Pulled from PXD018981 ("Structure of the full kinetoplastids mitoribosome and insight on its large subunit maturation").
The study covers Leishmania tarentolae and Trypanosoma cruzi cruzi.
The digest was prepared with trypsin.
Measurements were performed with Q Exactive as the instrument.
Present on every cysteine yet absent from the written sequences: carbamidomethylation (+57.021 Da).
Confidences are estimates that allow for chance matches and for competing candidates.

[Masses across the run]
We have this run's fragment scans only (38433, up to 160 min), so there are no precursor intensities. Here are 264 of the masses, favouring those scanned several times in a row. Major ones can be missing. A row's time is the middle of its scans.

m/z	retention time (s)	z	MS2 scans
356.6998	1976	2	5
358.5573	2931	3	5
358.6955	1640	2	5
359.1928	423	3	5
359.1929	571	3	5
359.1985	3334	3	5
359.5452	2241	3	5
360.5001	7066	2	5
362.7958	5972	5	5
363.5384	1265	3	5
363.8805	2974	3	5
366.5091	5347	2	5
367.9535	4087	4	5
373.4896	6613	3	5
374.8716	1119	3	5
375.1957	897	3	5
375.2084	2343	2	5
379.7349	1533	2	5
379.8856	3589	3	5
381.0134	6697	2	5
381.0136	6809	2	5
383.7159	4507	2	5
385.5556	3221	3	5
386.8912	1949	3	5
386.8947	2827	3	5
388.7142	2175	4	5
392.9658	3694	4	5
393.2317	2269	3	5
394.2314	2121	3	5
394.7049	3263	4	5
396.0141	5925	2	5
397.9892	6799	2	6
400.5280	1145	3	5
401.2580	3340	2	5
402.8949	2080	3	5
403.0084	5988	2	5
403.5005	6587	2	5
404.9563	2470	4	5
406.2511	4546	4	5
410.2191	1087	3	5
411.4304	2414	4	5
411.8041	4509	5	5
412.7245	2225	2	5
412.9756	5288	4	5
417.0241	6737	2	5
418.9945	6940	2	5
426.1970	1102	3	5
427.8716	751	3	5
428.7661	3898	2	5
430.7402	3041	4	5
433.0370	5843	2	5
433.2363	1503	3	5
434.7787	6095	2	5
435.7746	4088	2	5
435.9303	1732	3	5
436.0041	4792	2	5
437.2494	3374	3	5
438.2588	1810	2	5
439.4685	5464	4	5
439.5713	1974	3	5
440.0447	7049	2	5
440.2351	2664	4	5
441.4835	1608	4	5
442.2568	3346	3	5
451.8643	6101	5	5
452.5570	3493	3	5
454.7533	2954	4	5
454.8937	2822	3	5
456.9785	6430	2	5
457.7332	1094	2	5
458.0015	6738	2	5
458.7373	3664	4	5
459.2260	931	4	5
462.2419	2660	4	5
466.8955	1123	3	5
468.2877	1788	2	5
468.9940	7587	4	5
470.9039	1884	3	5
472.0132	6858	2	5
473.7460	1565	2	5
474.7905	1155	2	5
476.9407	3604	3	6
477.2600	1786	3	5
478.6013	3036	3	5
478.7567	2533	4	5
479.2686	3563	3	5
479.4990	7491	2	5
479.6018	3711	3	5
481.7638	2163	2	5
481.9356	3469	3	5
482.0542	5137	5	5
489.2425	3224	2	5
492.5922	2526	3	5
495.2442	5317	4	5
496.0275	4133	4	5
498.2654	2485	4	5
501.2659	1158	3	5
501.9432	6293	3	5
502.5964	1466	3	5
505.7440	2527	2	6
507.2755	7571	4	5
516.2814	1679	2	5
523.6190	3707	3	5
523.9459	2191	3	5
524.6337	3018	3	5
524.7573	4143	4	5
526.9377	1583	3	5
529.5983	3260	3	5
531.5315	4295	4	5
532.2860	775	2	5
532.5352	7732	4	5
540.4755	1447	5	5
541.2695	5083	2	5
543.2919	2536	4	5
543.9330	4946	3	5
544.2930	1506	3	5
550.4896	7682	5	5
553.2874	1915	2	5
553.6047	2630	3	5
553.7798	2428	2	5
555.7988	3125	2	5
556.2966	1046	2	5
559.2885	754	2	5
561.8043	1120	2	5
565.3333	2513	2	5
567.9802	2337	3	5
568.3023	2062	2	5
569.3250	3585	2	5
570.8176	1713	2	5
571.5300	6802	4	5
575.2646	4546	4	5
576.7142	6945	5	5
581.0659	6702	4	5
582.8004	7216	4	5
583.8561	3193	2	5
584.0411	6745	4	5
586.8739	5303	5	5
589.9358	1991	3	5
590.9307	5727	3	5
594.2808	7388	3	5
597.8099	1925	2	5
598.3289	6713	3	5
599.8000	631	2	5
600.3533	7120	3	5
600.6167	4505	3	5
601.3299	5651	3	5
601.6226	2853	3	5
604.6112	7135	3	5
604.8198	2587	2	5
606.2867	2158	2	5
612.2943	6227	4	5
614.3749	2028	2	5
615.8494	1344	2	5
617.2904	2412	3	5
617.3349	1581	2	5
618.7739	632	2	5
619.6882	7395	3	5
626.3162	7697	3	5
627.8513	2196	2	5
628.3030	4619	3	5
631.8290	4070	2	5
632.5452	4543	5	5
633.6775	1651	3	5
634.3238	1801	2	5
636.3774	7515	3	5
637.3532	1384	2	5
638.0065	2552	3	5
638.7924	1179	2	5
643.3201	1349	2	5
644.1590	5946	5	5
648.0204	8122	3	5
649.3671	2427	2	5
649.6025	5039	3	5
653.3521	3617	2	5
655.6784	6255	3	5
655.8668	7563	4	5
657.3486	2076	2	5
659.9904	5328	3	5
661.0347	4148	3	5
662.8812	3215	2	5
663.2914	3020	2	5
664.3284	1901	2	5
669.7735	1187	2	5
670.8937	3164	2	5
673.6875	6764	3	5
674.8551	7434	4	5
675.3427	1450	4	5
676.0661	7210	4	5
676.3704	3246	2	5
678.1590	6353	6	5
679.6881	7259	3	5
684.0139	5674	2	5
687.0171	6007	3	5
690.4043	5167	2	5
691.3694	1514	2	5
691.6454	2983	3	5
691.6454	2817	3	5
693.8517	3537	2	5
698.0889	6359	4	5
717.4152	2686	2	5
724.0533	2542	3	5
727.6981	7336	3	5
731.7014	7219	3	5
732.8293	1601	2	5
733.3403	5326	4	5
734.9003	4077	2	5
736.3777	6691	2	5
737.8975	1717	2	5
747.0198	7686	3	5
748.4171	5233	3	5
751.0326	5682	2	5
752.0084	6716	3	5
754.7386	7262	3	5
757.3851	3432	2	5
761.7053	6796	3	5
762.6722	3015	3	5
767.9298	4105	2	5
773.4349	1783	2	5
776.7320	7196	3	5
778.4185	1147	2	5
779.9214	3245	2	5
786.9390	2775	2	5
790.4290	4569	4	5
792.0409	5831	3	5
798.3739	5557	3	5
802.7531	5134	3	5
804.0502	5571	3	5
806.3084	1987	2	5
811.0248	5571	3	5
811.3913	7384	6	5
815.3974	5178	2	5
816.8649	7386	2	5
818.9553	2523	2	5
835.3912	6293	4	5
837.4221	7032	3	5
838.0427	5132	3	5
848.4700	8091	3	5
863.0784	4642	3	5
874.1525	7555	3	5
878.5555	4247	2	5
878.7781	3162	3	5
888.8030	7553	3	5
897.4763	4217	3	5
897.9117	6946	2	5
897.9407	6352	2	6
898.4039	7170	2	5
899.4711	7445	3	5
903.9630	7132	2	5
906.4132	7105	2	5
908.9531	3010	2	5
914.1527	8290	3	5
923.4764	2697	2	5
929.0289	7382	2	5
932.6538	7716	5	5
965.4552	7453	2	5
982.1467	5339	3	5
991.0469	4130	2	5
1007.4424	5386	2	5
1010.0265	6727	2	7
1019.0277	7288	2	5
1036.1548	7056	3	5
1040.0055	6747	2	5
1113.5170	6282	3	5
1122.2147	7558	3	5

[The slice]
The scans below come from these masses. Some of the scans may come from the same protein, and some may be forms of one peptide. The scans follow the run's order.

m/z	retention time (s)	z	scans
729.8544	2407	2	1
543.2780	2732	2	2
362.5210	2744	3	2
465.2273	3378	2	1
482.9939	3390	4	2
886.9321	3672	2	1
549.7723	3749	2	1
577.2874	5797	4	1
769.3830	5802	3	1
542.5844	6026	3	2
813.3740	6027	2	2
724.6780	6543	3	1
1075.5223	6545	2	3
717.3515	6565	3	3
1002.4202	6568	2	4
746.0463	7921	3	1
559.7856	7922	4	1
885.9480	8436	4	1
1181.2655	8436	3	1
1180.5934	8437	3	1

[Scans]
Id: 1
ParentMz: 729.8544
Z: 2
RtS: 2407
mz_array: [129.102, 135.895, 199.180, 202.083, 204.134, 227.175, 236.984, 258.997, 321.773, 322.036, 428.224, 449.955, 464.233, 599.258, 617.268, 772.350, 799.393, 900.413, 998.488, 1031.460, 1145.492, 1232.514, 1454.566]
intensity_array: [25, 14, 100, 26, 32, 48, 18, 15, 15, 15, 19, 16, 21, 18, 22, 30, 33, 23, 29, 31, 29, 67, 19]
Assignment: LLSNMQENTSHGK (0.99)
Source protein: Uncharacterized protein (ECC02_009518, A0A7J6XST4, Trypanosoma cruzi)
Peak labels: y_1-H2O at 129.10 | a_2 at 199.18 | int(SN) at 202.08 | y_2 at 204.13 | b_2 at 227.18 | y_4 at 428.22 | y_7 at 772.35 | y_8 at 900.41 | y_9 at 1031.46 | y_10 at 1145.49 | y_11 at 1232.51

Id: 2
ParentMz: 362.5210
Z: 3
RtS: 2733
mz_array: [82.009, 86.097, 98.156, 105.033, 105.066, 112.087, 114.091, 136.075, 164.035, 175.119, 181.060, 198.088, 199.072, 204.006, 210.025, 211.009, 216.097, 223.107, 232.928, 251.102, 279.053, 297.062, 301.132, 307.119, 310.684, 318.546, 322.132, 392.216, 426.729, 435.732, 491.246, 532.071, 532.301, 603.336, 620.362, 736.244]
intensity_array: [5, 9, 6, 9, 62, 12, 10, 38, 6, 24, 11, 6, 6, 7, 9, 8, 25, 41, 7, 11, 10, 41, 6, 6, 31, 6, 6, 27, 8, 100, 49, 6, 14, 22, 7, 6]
Assignment: SQSYAAFRR (0.99)
Source protein: Uncharacterized protein (ECC02_009518, A0A7J6XST4, Trypanosoma cruzi)
Peak labels: R-NH3 immonium at 112.09 | Y immonium at 136.08 | y_1 at 175.12 | b_2-H2O at 198.09 | b_2-NH3 at 199.07 | b_2 at 216.10 | int(SY-CO) at 223.11 | int(SY) at 251.10 | y_5(2+) at 310.68 | y_6(2+) at 392.22 | y_7-H2O(2+) at 426.73 | y_7(2+) at 435.73 | y_8-NH3(2+) at 491.25 | y_4-NH3 at 532.30 | y_5-NH3 at 603.34 | y_5 at 620.36

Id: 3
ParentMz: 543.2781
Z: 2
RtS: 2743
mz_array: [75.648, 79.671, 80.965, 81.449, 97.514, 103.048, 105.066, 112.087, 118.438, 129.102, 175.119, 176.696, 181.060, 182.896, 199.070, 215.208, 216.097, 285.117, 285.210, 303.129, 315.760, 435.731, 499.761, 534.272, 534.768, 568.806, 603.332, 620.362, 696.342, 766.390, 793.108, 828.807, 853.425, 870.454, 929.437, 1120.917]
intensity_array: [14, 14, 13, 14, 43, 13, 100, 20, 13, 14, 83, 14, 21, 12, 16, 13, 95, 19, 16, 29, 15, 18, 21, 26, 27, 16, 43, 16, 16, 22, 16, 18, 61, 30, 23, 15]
The same neutral mass as scan 2, in a different charge state and at about the same time. The peaks in common include that scan's b_2, y_1, y_5 and y_7(2+).
Assignment: SQSYAAFRR (0.98)
Source protein: Uncharacterized protein (ECC02_009518, A0A7J6XST4, Trypanosoma cruzi)
Peak labels: R-NH3 immonium at 112.09 | y_1 at 175.12 | b_2-NH3 at 199.07 | b_2 at 216.10 | b_3-H2O at 285.12 | b_3 at 303.13 | y_7(2+) at 435.73 | y_8(2+) at 499.76 | precursor-H2O(2+) at 534.27 | precursor-NH3(2+) at 534.77 | y_5-NH3 at 603.33 | y_5 at 620.36 | y_7-NH3 at 853.43 | y_7 at 870.45

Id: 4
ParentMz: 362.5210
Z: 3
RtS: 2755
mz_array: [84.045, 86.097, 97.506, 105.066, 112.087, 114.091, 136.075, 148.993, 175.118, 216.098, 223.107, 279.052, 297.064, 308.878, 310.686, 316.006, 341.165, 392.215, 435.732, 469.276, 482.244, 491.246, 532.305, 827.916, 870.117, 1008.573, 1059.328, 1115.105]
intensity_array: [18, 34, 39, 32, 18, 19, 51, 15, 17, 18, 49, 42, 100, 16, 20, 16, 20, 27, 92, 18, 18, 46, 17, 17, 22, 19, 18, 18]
Same precursor as scan 2 and at about the same time. The peaks in common include that scan's b_2, y_1, y_5(2+), y_6(2+) and y_7(2+).
Assignment: SQSYAAFRR (0.98)
Source protein: Uncharacterized protein (ECC02_009518, A0A7J6XST4, Trypanosoma cruzi)
Peak labels: Q-NH3 immonium at 84.05 | R-NH3 immonium at 112.09 | Y immonium at 136.08 | y_1 at 175.12 | b_2 at 216.10 | y_5(2+) at 310.69 | y_6(2+) at 392.22 | y_7(2+) at 435.73 | y_8-NH3(2+) at 491.25 | y_4-NH3 at 532.31

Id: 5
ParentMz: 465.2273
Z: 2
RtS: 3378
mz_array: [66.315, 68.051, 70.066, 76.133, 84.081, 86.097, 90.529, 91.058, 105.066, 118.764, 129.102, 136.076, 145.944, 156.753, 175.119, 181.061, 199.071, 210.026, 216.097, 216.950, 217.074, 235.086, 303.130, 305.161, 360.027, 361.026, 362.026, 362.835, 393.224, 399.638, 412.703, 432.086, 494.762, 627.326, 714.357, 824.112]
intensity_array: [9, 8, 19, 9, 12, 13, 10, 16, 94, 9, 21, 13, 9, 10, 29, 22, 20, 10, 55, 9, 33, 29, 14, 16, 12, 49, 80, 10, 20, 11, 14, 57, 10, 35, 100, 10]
Against scan 3, the neutral mass is about 156.10 Da lighter. The peaks in common include that scan's b_2, b_3 and y_1. Shifted by that mass: scan 3's y_7 to 714.36 (y_6 here).
Assignment: SQSYAAFR (0.98)
Source protein: Uncharacterized protein (ECC02_009518, A0A7J6XST4, Trypanosoma cruzi)
Peak labels: Y immonium at 136.08 | y_1 at 175.12 | b_2-NH3 at 199.07 | b_2 at 216.10 | b_3 at 303.13 | y_2-NH3 at 305.16 | y_3 at 393.22 | y_7-H2O(2+) at 412.70 | y_5 at 627.33 | y_6 at 714.36

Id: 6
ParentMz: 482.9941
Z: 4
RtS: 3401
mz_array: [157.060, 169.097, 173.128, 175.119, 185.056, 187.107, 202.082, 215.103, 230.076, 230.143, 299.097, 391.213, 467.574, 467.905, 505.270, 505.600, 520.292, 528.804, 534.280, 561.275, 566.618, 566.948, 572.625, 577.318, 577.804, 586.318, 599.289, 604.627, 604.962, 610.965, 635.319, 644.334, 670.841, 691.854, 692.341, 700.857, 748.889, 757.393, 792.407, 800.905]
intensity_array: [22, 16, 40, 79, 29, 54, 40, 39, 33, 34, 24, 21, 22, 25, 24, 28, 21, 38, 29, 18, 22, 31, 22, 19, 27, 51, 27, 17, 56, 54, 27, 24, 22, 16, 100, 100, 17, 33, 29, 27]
Assignment: VDNSLNDDAIRQEQRR (0.99)
Source protein: Uncharacterized protein (C3747_13g43, A0A2V2XI05, Trypanosoma cruzi)
Peak labels: y_1 at 175.12 | a_2 at 187.11 | int(NS) at 202.08 | b_2 at 215.10 | int(DN) at 230.08 | y_3(2+) at 230.14 | y_9(3+) at 391.21 | y_11(3+) at 467.57 | y_11(3+)+i at 467.91 | y_12(3+) at 505.27 | y_12(3+)+i at 505.60 | y_8-NH3(2+) at 520.29 | y_8(2+) at 528.80 | y_13(3+) at 534.28 | y_9-H2O(2+) at 577.32 | y_9-NH3(2+) at 577.80 | y_9(2+) at 586.32 | y_10-NH3(2+) at 635.32 | y_11-H2O(2+) at 691.85 | y_11-NH3(2+) at 692.34 | y_11(2+) at 700.86 | y_12-NH3(2+) at 748.89 | y_12(2+) at 757.39 | y_13-NH3(2+) at 792.41 | y_13(2+) at 800.91

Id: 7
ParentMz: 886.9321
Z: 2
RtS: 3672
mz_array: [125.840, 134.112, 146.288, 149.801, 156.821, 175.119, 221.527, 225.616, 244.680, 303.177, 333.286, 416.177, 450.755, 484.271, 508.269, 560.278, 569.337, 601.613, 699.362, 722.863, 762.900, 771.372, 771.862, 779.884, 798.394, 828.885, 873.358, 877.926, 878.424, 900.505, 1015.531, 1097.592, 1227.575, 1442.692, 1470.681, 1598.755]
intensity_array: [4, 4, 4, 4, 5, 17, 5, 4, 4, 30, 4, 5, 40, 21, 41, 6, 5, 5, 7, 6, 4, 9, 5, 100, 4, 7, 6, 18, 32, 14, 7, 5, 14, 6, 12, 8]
Against scan 6, the neutral mass is about 156.10 Da lighter. Shared peaks include that scan's y_1. Moved by the same mass, divided by the ion's charge: that scan's y_8(2+) to 450.76 (y_7(2+) here), y_9(2+) to 508.27 (y_8(2+) here), y_13(2+) to 722.86 (y_12(2+) here).
Assignment: VDNSLNDDAIRQEQR (0.99)
Source protein: Uncharacterized protein (C3747_13g43, A0A2V2XI05, Trypanosoma cruzi)
Peak labels: y_1 at 175.12 | y_2 at 303.18 | b_4 at 416.18 | y_7(2+) at 450.76 | y_8(2+) at 508.27 | y_4 at 560.28 | y_5-NH3 at 699.36 | y_12(2+) at 722.86 | y_13-NH3(2+) at 771.37 | y_13(2+) at 779.88 | y_14-NH3(2+) at 828.89 | b_8 at 873.36 | precursor-H2O(2+) at 877.93 | precursor-NH3(2+) at 878.42 | y_7 at 900.51 | y_8 at 1015.53 | y_10-NH3 at 1227.58 | a_13 at 1442.69 | b_13 at 1470.68 | b_14 at 1598.76

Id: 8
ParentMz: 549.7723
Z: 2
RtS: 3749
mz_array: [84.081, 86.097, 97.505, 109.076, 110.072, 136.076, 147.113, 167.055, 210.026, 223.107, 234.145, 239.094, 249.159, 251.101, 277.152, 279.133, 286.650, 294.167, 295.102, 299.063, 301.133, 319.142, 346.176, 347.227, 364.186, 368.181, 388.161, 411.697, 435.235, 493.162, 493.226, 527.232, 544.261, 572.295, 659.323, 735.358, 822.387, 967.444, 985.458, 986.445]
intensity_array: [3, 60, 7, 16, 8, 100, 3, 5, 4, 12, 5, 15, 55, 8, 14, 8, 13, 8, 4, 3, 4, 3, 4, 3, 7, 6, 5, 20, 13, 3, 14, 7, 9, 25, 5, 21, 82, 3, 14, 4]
Assignment: LYSYHRPY (0.99)
Source protein: Dnaj-like protein (LtaPh_3011400, A0A640KMY6, Leishmania tarentolae)
Peak labels: L/I immonium at 86.10 | H immonium at 110.07 | Y immonium at 136.08 | int(YS-CO) at 223.11 | a_2 at 249.16 | int(YS) at 251.10 | b_2 at 277.15 | y_2 at 279.13 | y_4(2+) at 286.65 | int(HR) at 294.17 | b_3-H2O at 346.18 | b_3 at 364.19 | y_5(2+) at 368.18 | int(SYH) at 388.16 | y_6(2+) at 411.70 | y_3 at 435.24 | y_7(2+) at 493.23 | int(SYHR) at 544.26 | y_4 at 572.30 | y_5 at 735.36 | y_6 at 822.39 | y_7-H2O at 967.44 | y_7 at 985.46

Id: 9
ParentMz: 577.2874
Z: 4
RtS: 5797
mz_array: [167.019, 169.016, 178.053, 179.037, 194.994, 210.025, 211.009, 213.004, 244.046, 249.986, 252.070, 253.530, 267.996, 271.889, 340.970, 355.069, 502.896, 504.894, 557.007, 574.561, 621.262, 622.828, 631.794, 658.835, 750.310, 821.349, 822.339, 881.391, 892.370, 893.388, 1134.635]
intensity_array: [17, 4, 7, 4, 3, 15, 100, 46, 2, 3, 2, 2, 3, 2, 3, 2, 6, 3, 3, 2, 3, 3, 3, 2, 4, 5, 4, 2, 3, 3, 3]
Assignment: RDYADEAAVASDNAVDKVQLR (0.90)
Source protein: Uncharacterized protein (C3747_13g43, A0A2V2XI05, Trypanosoma cruzi)
Peak labels: b_5 at 621.26 | y_11(2+) at 622.83 | b_6 at 750.31 | b_7 at 821.35 | b_8 at 892.37

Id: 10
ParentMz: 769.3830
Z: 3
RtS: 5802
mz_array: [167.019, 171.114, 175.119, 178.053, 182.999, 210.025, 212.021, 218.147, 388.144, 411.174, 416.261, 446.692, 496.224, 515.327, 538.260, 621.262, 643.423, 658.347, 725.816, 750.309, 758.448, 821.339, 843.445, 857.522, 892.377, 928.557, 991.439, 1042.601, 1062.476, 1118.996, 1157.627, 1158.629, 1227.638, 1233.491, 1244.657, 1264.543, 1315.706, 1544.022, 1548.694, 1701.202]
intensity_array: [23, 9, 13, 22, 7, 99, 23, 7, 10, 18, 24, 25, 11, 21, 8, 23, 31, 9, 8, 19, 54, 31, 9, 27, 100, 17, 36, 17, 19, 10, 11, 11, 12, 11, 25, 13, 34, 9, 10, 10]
The same neutral mass as scan 9, in a different charge state and at about the same time. Shared peaks include that scan's b_5, b_6, b_7 and b_8.
Assignment: RDYADEAAVASDNAVDKVQLR (0.99)
Source protein: Uncharacterized protein (C3747_13g43, A0A2V2XI05, Trypanosoma cruzi)
Peak labels: int(AV) at 171.11 | y_1 at 175.12 | int(ASDN) at 388.14 | b_7(2+) at 411.17 | y_3 at 416.26 | b_8(2+) at 446.69 | b_9(2+) at 496.22 | y_4 at 515.33 | b_5 at 621.26 | y_5 at 643.42 | y_12(2+) at 658.35 | b_6 at 750.31 | y_6 at 758.45 | b_7 at 821.34 | y_16(2+) at 843.45 | y_7 at 857.52 | b_8 at 892.38 | y_8 at 928.56 | b_9 at 991.44 | y_9 at 1042.60 | b_10 at 1062.48 | y_10 at 1157.63 | y_10+i at 1158.63 | y_11-NH3 at 1227.64 | y_11 at 1244.66 | b_12 at 1264.54 | y_12 at 1315.71 | b_15 at 1548.69

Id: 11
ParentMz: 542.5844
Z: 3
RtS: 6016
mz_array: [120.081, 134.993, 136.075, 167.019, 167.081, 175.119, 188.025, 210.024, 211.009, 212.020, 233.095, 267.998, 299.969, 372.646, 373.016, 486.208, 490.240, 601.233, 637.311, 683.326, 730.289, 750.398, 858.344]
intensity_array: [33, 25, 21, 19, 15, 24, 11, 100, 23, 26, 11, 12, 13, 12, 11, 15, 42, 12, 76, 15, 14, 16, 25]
Assignment: EMSRDEQLFWER (0.90)
Source protein: Uncharacterized protein (C3747_13g43, A0A2V2XI05, Trypanosoma cruzi)
Peak labels: F immonium at 120.08 | y_1 at 175.12 | a_2 at 233.10 | b_4-H2O at 486.21 | y_3 at 490.24 | b_5-H2O at 601.23 | y_4 at 637.31 | y_10(2+) at 683.33 | b_6-H2O at 730.29 | y_5 at 750.40 | b_7-H2O at 858.34

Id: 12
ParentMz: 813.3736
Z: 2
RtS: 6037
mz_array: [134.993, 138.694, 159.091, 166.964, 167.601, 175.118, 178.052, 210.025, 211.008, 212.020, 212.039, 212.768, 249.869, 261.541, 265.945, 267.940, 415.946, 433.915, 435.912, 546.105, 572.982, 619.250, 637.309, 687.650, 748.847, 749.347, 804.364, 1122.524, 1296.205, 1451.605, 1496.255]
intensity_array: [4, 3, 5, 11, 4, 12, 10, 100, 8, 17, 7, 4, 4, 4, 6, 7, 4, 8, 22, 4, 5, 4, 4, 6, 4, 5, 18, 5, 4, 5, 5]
Assignment: EMSRDEQLFWER (0.90)
Source protein: Uncharacterized protein (C3747_13g43, A0A2V2XI05, Trypanosoma cruzi)
Peak labels: W immonium at 159.09 | y_1 at 175.12 | b_5 at 619.25 | y_4 at 637.31 | y_11(2+) at 748.85 | y_11(2+)+i at 749.35 | precursor-H2O(2+) at 804.36 | y_8 at 1122.52 | b_11 at 1451.61

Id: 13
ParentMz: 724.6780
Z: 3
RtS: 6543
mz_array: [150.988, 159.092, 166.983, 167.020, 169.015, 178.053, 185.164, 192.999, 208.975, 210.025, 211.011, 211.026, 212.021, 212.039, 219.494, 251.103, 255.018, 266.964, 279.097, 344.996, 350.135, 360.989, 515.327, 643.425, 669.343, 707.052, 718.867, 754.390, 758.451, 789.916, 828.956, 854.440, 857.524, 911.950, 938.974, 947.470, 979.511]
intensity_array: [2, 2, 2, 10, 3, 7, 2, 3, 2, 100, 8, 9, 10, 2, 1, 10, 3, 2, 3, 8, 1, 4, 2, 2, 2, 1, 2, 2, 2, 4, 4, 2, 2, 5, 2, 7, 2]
Against scan 10, the neutral mass is about 134.12 Da lighter. The peaks in common include that scan's y_4, y_5, y_6 and y_7.
Assignment: DYADEAAVASDNAVDKVQLR plus a sodium ion in place of a proton (+21.982 Da), site not determined (0.90)
Source protein: Uncharacterized protein (C3747_13g43, A0A2V2XI05, Trypanosoma cruzi)
Peak labels: a_2 at 251.10 | b_2 at 279.10 | b_3 at 350.14 | y_4 at 515.33 | y_5 at 643.43 | y_12(2+) at 669.34 | y_13(2+) at 718.87 | y_14(2+) at 754.39 | y_6 at 758.45 | y_15(2+) at 789.92 | y_16(2+) at 854.44 | y_7 at 857.52 | y_17(2+) at 911.95 | y_18(2+) at 947.47

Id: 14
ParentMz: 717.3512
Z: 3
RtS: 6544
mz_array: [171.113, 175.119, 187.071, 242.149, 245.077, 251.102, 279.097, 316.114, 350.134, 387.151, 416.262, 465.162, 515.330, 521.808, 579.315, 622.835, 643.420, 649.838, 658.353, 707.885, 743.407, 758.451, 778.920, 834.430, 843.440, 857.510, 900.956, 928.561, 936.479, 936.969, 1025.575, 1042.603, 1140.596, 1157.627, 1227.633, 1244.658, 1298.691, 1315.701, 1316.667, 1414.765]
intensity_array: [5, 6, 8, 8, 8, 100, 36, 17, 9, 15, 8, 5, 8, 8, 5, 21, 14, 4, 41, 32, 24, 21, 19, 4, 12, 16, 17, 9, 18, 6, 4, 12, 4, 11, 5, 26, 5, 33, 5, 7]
Relative to scan 13, this peptide measures about 21.98 Da lighter. Shared peaks include scan 13's b_2, b_3, y_4, y_5, y_6 and y_7. Moved by the same mass, divided by the ion's charge: that scan's y_12(2+) to 658.35, y_13(2+) to 707.89, y_14(2+) to 743.41, y_15(2+) to 778.92, y_16(2+) to 843.44.
Assignment: DYADEAAVASDNAVDKVQLR (0.99)
Source protein: Uncharacterized protein (C3747_13g43, A0A2V2XI05, Trypanosoma cruzi)
Peak labels: int(AV) at 171.11 | y_1 at 175.12 | int(AD) at 187.07 | int(QL) at 242.15 | int(DE) at 245.08 | a_2 at 251.10 | b_2 at 279.10 | int(ADE) at 316.11 | b_3 at 350.13 | int(ADEA) at 387.15 | y_3 at 416.26 | b_4 at 465.16 | y_4 at 515.33 | y_9(2+) at 521.81 | y_10(2+) at 579.32 | y_11(2+) at 622.84 | y_5 at 643.42 | y_12-NH3(2+) at 649.84 | y_12(2+) at 658.35 | y_13(2+) at 707.89 | y_14(2+) at 743.41 | y_6 at 758.45 | y_15(2+) at 778.92 | y_16-H2O(2+) at 834.43 | y_16(2+) at 843.44 | y_7 at 857.51 | y_17(2+) at 900.96 | y_8 at 928.56 | y_18(2+) at 936.48 | y_9-NH3 at 1025.58 | y_9 at 1042.60 | y_10-NH3 at 1140.60 | y_10 at 1157.63 | y_11-NH3 at 1227.63 | y_11 at 1244.66 | y_12 at 1315.70 | y_13 at 1414.77

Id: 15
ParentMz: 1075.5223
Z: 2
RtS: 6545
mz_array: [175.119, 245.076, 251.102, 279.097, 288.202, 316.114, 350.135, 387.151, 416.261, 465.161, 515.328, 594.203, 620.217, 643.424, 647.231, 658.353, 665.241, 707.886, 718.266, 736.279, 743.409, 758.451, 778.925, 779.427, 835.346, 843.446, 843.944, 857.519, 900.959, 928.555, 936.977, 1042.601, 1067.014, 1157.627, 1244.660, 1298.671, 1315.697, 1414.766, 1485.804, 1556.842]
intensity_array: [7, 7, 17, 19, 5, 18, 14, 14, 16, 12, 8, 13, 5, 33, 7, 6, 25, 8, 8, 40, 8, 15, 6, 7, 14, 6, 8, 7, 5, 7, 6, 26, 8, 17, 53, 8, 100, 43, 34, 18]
Same neutral mass as scan 14, at another charge and at about the same time. Shared peaks include scan 14's y_12, y_12(2+), y_13, y_13(2+), y_14(2+), y_15(2+), y_16(2+) and y_17(2+).
Assignment: DYADEAAVASDNAVDKVQLR (0.99)
Source protein: Uncharacterized protein (C3747_13g43, A0A2V2XI05, Trypanosoma cruzi)
Peak labels: y_1 at 175.12 | int(DE) at 245.08 | a_2 at 251.10 | b_2 at 279.10 | y_2 at 288.20 | int(ADE) at 316.11 | b_3 at 350.14 | int(ADEA) at 387.15 | y_3 at 416.26 | b_4 at 465.16 | y_4 at 515.33 | b_5 at 594.20 | y_5 at 643.42 | b_6-H2O at 647.23 | y_12(2+) at 658.35 | b_6 at 665.24 | y_13(2+) at 707.89 | b_7-H2O at 718.27 | b_7 at 736.28 | y_14(2+) at 743.41 | y_6 at 758.45 | y_15(2+) at 778.93 | y_15(2+)+i at 779.43 | b_8 at 835.35 | y_16(2+) at 843.45 | y_16(2+)+i at 843.94 | y_7 at 857.52 | y_17(2+) at 900.96 | y_8 at 928.56 | y_9 at 1042.60 | precursor-NH3(2+) at 1067.01 | y_10 at 1157.63 | y_11 at 1244.66 | y_12-NH3 at 1298.67 | y_12 at 1315.70 | y_13 at 1414.77 | y_14 at 1485.80 | y_15 at 1556.84

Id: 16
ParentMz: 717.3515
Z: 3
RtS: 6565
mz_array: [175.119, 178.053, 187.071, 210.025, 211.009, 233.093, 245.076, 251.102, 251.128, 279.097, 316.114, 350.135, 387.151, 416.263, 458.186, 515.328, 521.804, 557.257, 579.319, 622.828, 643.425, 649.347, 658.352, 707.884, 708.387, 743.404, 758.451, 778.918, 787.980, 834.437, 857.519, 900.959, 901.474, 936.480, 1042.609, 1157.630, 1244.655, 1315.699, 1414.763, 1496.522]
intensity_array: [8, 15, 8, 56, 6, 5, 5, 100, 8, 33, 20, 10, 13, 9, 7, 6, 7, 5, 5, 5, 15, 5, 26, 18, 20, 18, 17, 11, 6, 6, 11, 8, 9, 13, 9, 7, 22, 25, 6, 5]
Same precursor as scan 14 and at about the same time. Shared peaks include scan 14's y_12, y_12(2+), y_13, y_13(2+), y_14(2+), y_15(2+), y_17(2+) and y_18(2+).
Assignment: DYADEAAVASDNAVDKVQLR (0.99)
Source protein: Uncharacterized protein (C3747_13g43, A0A2V2XI05, Trypanosoma cruzi)
Peak labels: y_1 at 175.12 | int(AD) at 187.07 | int(DE) at 245.08 | a_2 at 251.10 | b_2 at 279.10 | int(ADE) at 316.11 | b_3 at 350.14 | int(ADEA) at 387.15 | y_3 at 416.26 | y_4 at 515.33 | y_9(2+) at 521.80 | y_10(2+) at 579.32 | y_11(2+) at 622.83 | y_5 at 643.43 | y_12-H2O(2+) at 649.35 | y_12(2+) at 658.35 | y_13(2+) at 707.88 | y_13(2+)+i at 708.39 | y_14(2+) at 743.40 | y_6 at 758.45 | y_15(2+) at 778.92 | y_16-H2O(2+) at 834.44 | y_7 at 857.52 | y_17(2+) at 900.96 | y_18(2+) at 936.48 | y_9 at 1042.61 | y_10 at 1157.63 | y_11 at 1244.66 | y_12 at 1315.70 | y_13 at 1414.76

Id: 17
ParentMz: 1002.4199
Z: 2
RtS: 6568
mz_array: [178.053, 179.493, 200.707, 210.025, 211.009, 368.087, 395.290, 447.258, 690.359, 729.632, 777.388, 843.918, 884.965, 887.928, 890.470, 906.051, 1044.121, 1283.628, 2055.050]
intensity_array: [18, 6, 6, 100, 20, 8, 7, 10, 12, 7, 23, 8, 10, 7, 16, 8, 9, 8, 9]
Assignment: no peptide assigned

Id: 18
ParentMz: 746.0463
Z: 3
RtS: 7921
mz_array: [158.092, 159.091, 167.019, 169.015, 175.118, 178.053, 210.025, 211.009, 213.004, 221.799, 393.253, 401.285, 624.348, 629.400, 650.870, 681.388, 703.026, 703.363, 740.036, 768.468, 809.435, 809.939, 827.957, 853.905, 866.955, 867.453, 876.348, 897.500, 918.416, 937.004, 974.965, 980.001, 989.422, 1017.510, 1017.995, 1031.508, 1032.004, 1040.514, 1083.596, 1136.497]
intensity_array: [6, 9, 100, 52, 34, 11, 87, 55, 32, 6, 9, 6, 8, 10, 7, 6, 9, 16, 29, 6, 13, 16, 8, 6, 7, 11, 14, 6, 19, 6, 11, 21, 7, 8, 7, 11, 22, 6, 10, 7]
Assignment: EMSRDEQLFWERVELIR (0.99)
Source protein: Uncharacterized protein (C3747_13g43, A0A2V2XI05, Trypanosoma cruzi)
Peak labels: y_1-NH3 at 158.09 | W immonium at 159.09 | y_1 at 175.12 | y_6(2+) at 393.25 | y_3 at 401.29 | y_9(2+) at 624.35 | y_5 at 629.40 | y_16(3+) at 703.03 | y_16(3+)+i at 703.36 | precursor-H2O(3+) at 740.04 | y_6-NH3 at 768.47 | y_12(2+) at 809.44 | y_12(2+)+i at 809.94 | b_13(2+) at 853.91 | y_13(2+) at 866.96 | y_13(2+)+i at 867.45 | b_7 at 876.35 | y_7-NH3 at 897.50 | b_14(2+) at 918.42 | b_15(2+) at 974.97 | y_15-NH3(2+) at 980.00 | b_8 at 989.42 | b_16(2+) at 1031.51 | b_16(2+)+i at 1032.00 | y_8-NH3 at 1083.60 | b_9 at 1136.50

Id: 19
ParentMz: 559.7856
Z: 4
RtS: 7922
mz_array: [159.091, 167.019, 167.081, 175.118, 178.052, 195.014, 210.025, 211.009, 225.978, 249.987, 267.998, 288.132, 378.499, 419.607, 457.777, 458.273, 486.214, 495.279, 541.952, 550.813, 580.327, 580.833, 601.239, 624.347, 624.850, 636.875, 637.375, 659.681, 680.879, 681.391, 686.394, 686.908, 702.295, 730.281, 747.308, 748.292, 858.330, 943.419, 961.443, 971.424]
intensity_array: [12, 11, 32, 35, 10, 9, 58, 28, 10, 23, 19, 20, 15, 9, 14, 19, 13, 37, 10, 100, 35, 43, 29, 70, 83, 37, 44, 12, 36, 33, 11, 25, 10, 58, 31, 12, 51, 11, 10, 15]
Assignment: EMSRDEQLFWERVELIR (0.90)
Source protein: Uncharacterized protein (C3747_13g43, A0A2V2XI05, Trypanosoma cruzi)
Peak labels: W immonium at 159.09 | y_1 at 175.12 | y_7(2+) at 457.78 | b_4-H2O at 486.21 | y_8(2+) at 550.81 | b_5-H2O at 601.24 | y_9(2+) at 624.35 | y_9(2+)+i at 624.85 | b_6-H2O at 730.28 | b_6 at 748.29 | b_7-H2O at 858.33 | b_8-H2O at 971.42

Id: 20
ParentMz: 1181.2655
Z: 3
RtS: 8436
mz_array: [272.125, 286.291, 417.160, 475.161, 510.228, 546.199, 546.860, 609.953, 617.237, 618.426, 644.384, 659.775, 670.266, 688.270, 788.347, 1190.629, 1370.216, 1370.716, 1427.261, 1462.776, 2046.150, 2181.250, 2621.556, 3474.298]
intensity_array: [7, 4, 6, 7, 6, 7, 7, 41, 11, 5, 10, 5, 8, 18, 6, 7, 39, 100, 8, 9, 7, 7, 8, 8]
Assignment: ACGGAEAAIPFDEPLAANAAILEQLGVMDLAERR picked at isotope +2 (0.30); or ACGGAEAAIPFDEPLAANAALLEQLGVMDLAERR picked at isotope +2 (0.30)
The I/L forms fit the peaks equally well.
Source protein: Uncharacterized protein (ECC02_009518, A0A7J6XST4, Trypanosoma cruzi), if the peptide is right
Peak labels for the leading candidate: int(AEA) at 272.13 | b_5 at 417.16 | b_6 at 546.20 | b_7 at 617.24 | y_5 at 644.38 | b_8-H2O at 670.27 | b_8 at 688.27 | y_22(2+) at 1190.63 | y_25(2+) at 1370.22 | y_25(2+)+i at 1370.72

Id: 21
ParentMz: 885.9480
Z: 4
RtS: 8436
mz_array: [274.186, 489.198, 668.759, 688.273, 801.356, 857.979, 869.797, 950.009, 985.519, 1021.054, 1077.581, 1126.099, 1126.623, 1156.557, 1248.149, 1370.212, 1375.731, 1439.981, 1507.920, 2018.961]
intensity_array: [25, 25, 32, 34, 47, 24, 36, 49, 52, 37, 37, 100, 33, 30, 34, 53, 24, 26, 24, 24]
Assignment: ACGGAEAAIPFDEPLAANAAILEQLGVMDLAERR picked at isotope +1 (0.30); or ACGGAEAAIPFDEPLAANAALLEQLGVMDLAERR picked at isotope +1 (0.30)
The I/L forms fit the peaks equally well.
Source protein: Uncharacterized protein (ECC02_009518, A0A7J6XST4, Trypanosoma cruzi), if the peptide is right
Peak labels for the leading candidate: int(PFDE) at 489.20 | b_8 at 688.27 | b_9 at 801.36 | y_17(2+) at 950.01 | y_18(2+) at 985.52 | y_19(2+) at 1021.05 | y_20(2+) at 1077.58 | y_21(2+) at 1126.10 | y_23(2+) at 1248.15 | y_25(2+) at 1370.21

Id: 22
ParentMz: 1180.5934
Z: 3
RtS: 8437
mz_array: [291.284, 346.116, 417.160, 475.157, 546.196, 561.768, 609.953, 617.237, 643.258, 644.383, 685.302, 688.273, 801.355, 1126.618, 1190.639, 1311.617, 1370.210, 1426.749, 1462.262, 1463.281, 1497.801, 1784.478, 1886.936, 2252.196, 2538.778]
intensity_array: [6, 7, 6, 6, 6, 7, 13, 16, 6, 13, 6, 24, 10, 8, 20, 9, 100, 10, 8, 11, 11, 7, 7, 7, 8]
Assignment: ACGGAEAAIPFDEPLAANAAILEQLGVMDLAERR (0.30); or ACGGAEAAIPFDEPLAANAALLEQLGVMDLAERR (0.30)
The I/L forms fit the peaks equally well.
Source protein: Uncharacterized protein (ECC02_009518, A0A7J6XST4, Trypanosoma cruzi), if the peptide is right
Peak labels for the leading candidate: b_4 at 346.12 | b_5 at 417.16 | b_6 at 546.20 | b_7 at 617.24 | y_5 at 644.38 | b_8 at 688.27 | b_9 at 801.36 | y_22(2+) at 1190.64 | y_25(2+) at 1370.21 | y_26(2+) at 1426.75 | y_27(2+) at 1462.26 | y_28(2+) at 1497.80

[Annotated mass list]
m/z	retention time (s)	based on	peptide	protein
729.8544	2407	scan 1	LLSNMQENTSHGK	Uncharacterized protein (A0A7J6XST4)
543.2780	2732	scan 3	SQSYAAFRR	Uncharacterized protein (A0A7J6XST4)
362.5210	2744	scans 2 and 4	SQSYAAFRR	Uncharacterized protein (A0A7J6XST4)
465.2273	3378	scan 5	SQSYAAFR	Uncharacterized protein (A0A7J6XST4)
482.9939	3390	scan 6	VDNSLNDDAIRQEQRR	Uncharacterized protein (A0A2V2XI05)
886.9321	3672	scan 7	VDNSLNDDAIRQEQR	Uncharacterized protein (A0A2V2XI05)
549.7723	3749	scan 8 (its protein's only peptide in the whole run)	LYSYHRPY	Dnaj-like protein (A0A640KMY6) (rests on one peptide)
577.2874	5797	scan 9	RDYADEAAVASDNAVDKVQLR	Uncharacterized protein (A0A2V2XI05)
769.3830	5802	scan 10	RDYADEAAVASDNAVDKVQLR	Uncharacterized protein (A0A2V2XI05)
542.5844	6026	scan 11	EMSRDEQLFWER	Uncharacterized protein (A0A2V2XI05)
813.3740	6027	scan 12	EMSRDEQLFWER	Uncharacterized protein (A0A2V2XI05)
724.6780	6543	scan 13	DYADEAAVASDNAVDKVQLR, carrying a sodium ion in place of a proton (+21.982 Da) at an undetermined site	Uncharacterized protein (A0A2V2XI05)
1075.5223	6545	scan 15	DYADEAAVASDNAVDKVQLR	Uncharacterized protein (A0A2V2XI05)
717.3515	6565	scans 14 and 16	DYADEAAVASDNAVDKVQLR	Uncharacterized protein (A0A2V2XI05)
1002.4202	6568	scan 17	unassigned	-
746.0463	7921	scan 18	EMSRDEQLFWERVELIR	Uncharacterized protein (A0A2V2XI05)
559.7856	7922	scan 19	EMSRDEQLFWERVELIR	Uncharacterized protein (A0A2V2XI05)
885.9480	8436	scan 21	ACGGAEAAIPFDEPLAANAAILEQLGVMDLAERR picked at isotope +1 (only a guess)	Uncharacterized protein (A0A7J6XST4), if the peptide is right
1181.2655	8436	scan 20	ACGGAEAAIPFDEPLAANAAILEQLGVMDLAERR picked at isotope +2 (only a guess)	Uncharacterized protein (A0A7J6XST4), if the peptide is right
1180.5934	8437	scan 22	ACGGAEAAIPFDEPLAANAAILEQLGVMDLAERR (only a guess)	Uncharacterized protein (A0A7J6XST4), if the peptide is right

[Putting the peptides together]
- Scans 1, 2, 3, 4 and 5: 3 peptides of Uncharacterized protein (ECC02_009518, A0A7J6XST4, Trypanosoma cruzi). These scans cover residues 140-161 of its 1013 residues. Scans 20, 21 and 22 may belong here too.
- Scans 6, 7, 9, 10, 11, 12, 13, 14, 15, 16, 18 and 19: 6 peptides of Uncharacterized protein (C3747_13g43, A0A2V2XI05, Trypanosoma cruzi). These scans cover residues 246-278 and 291-311 of its 314 residues.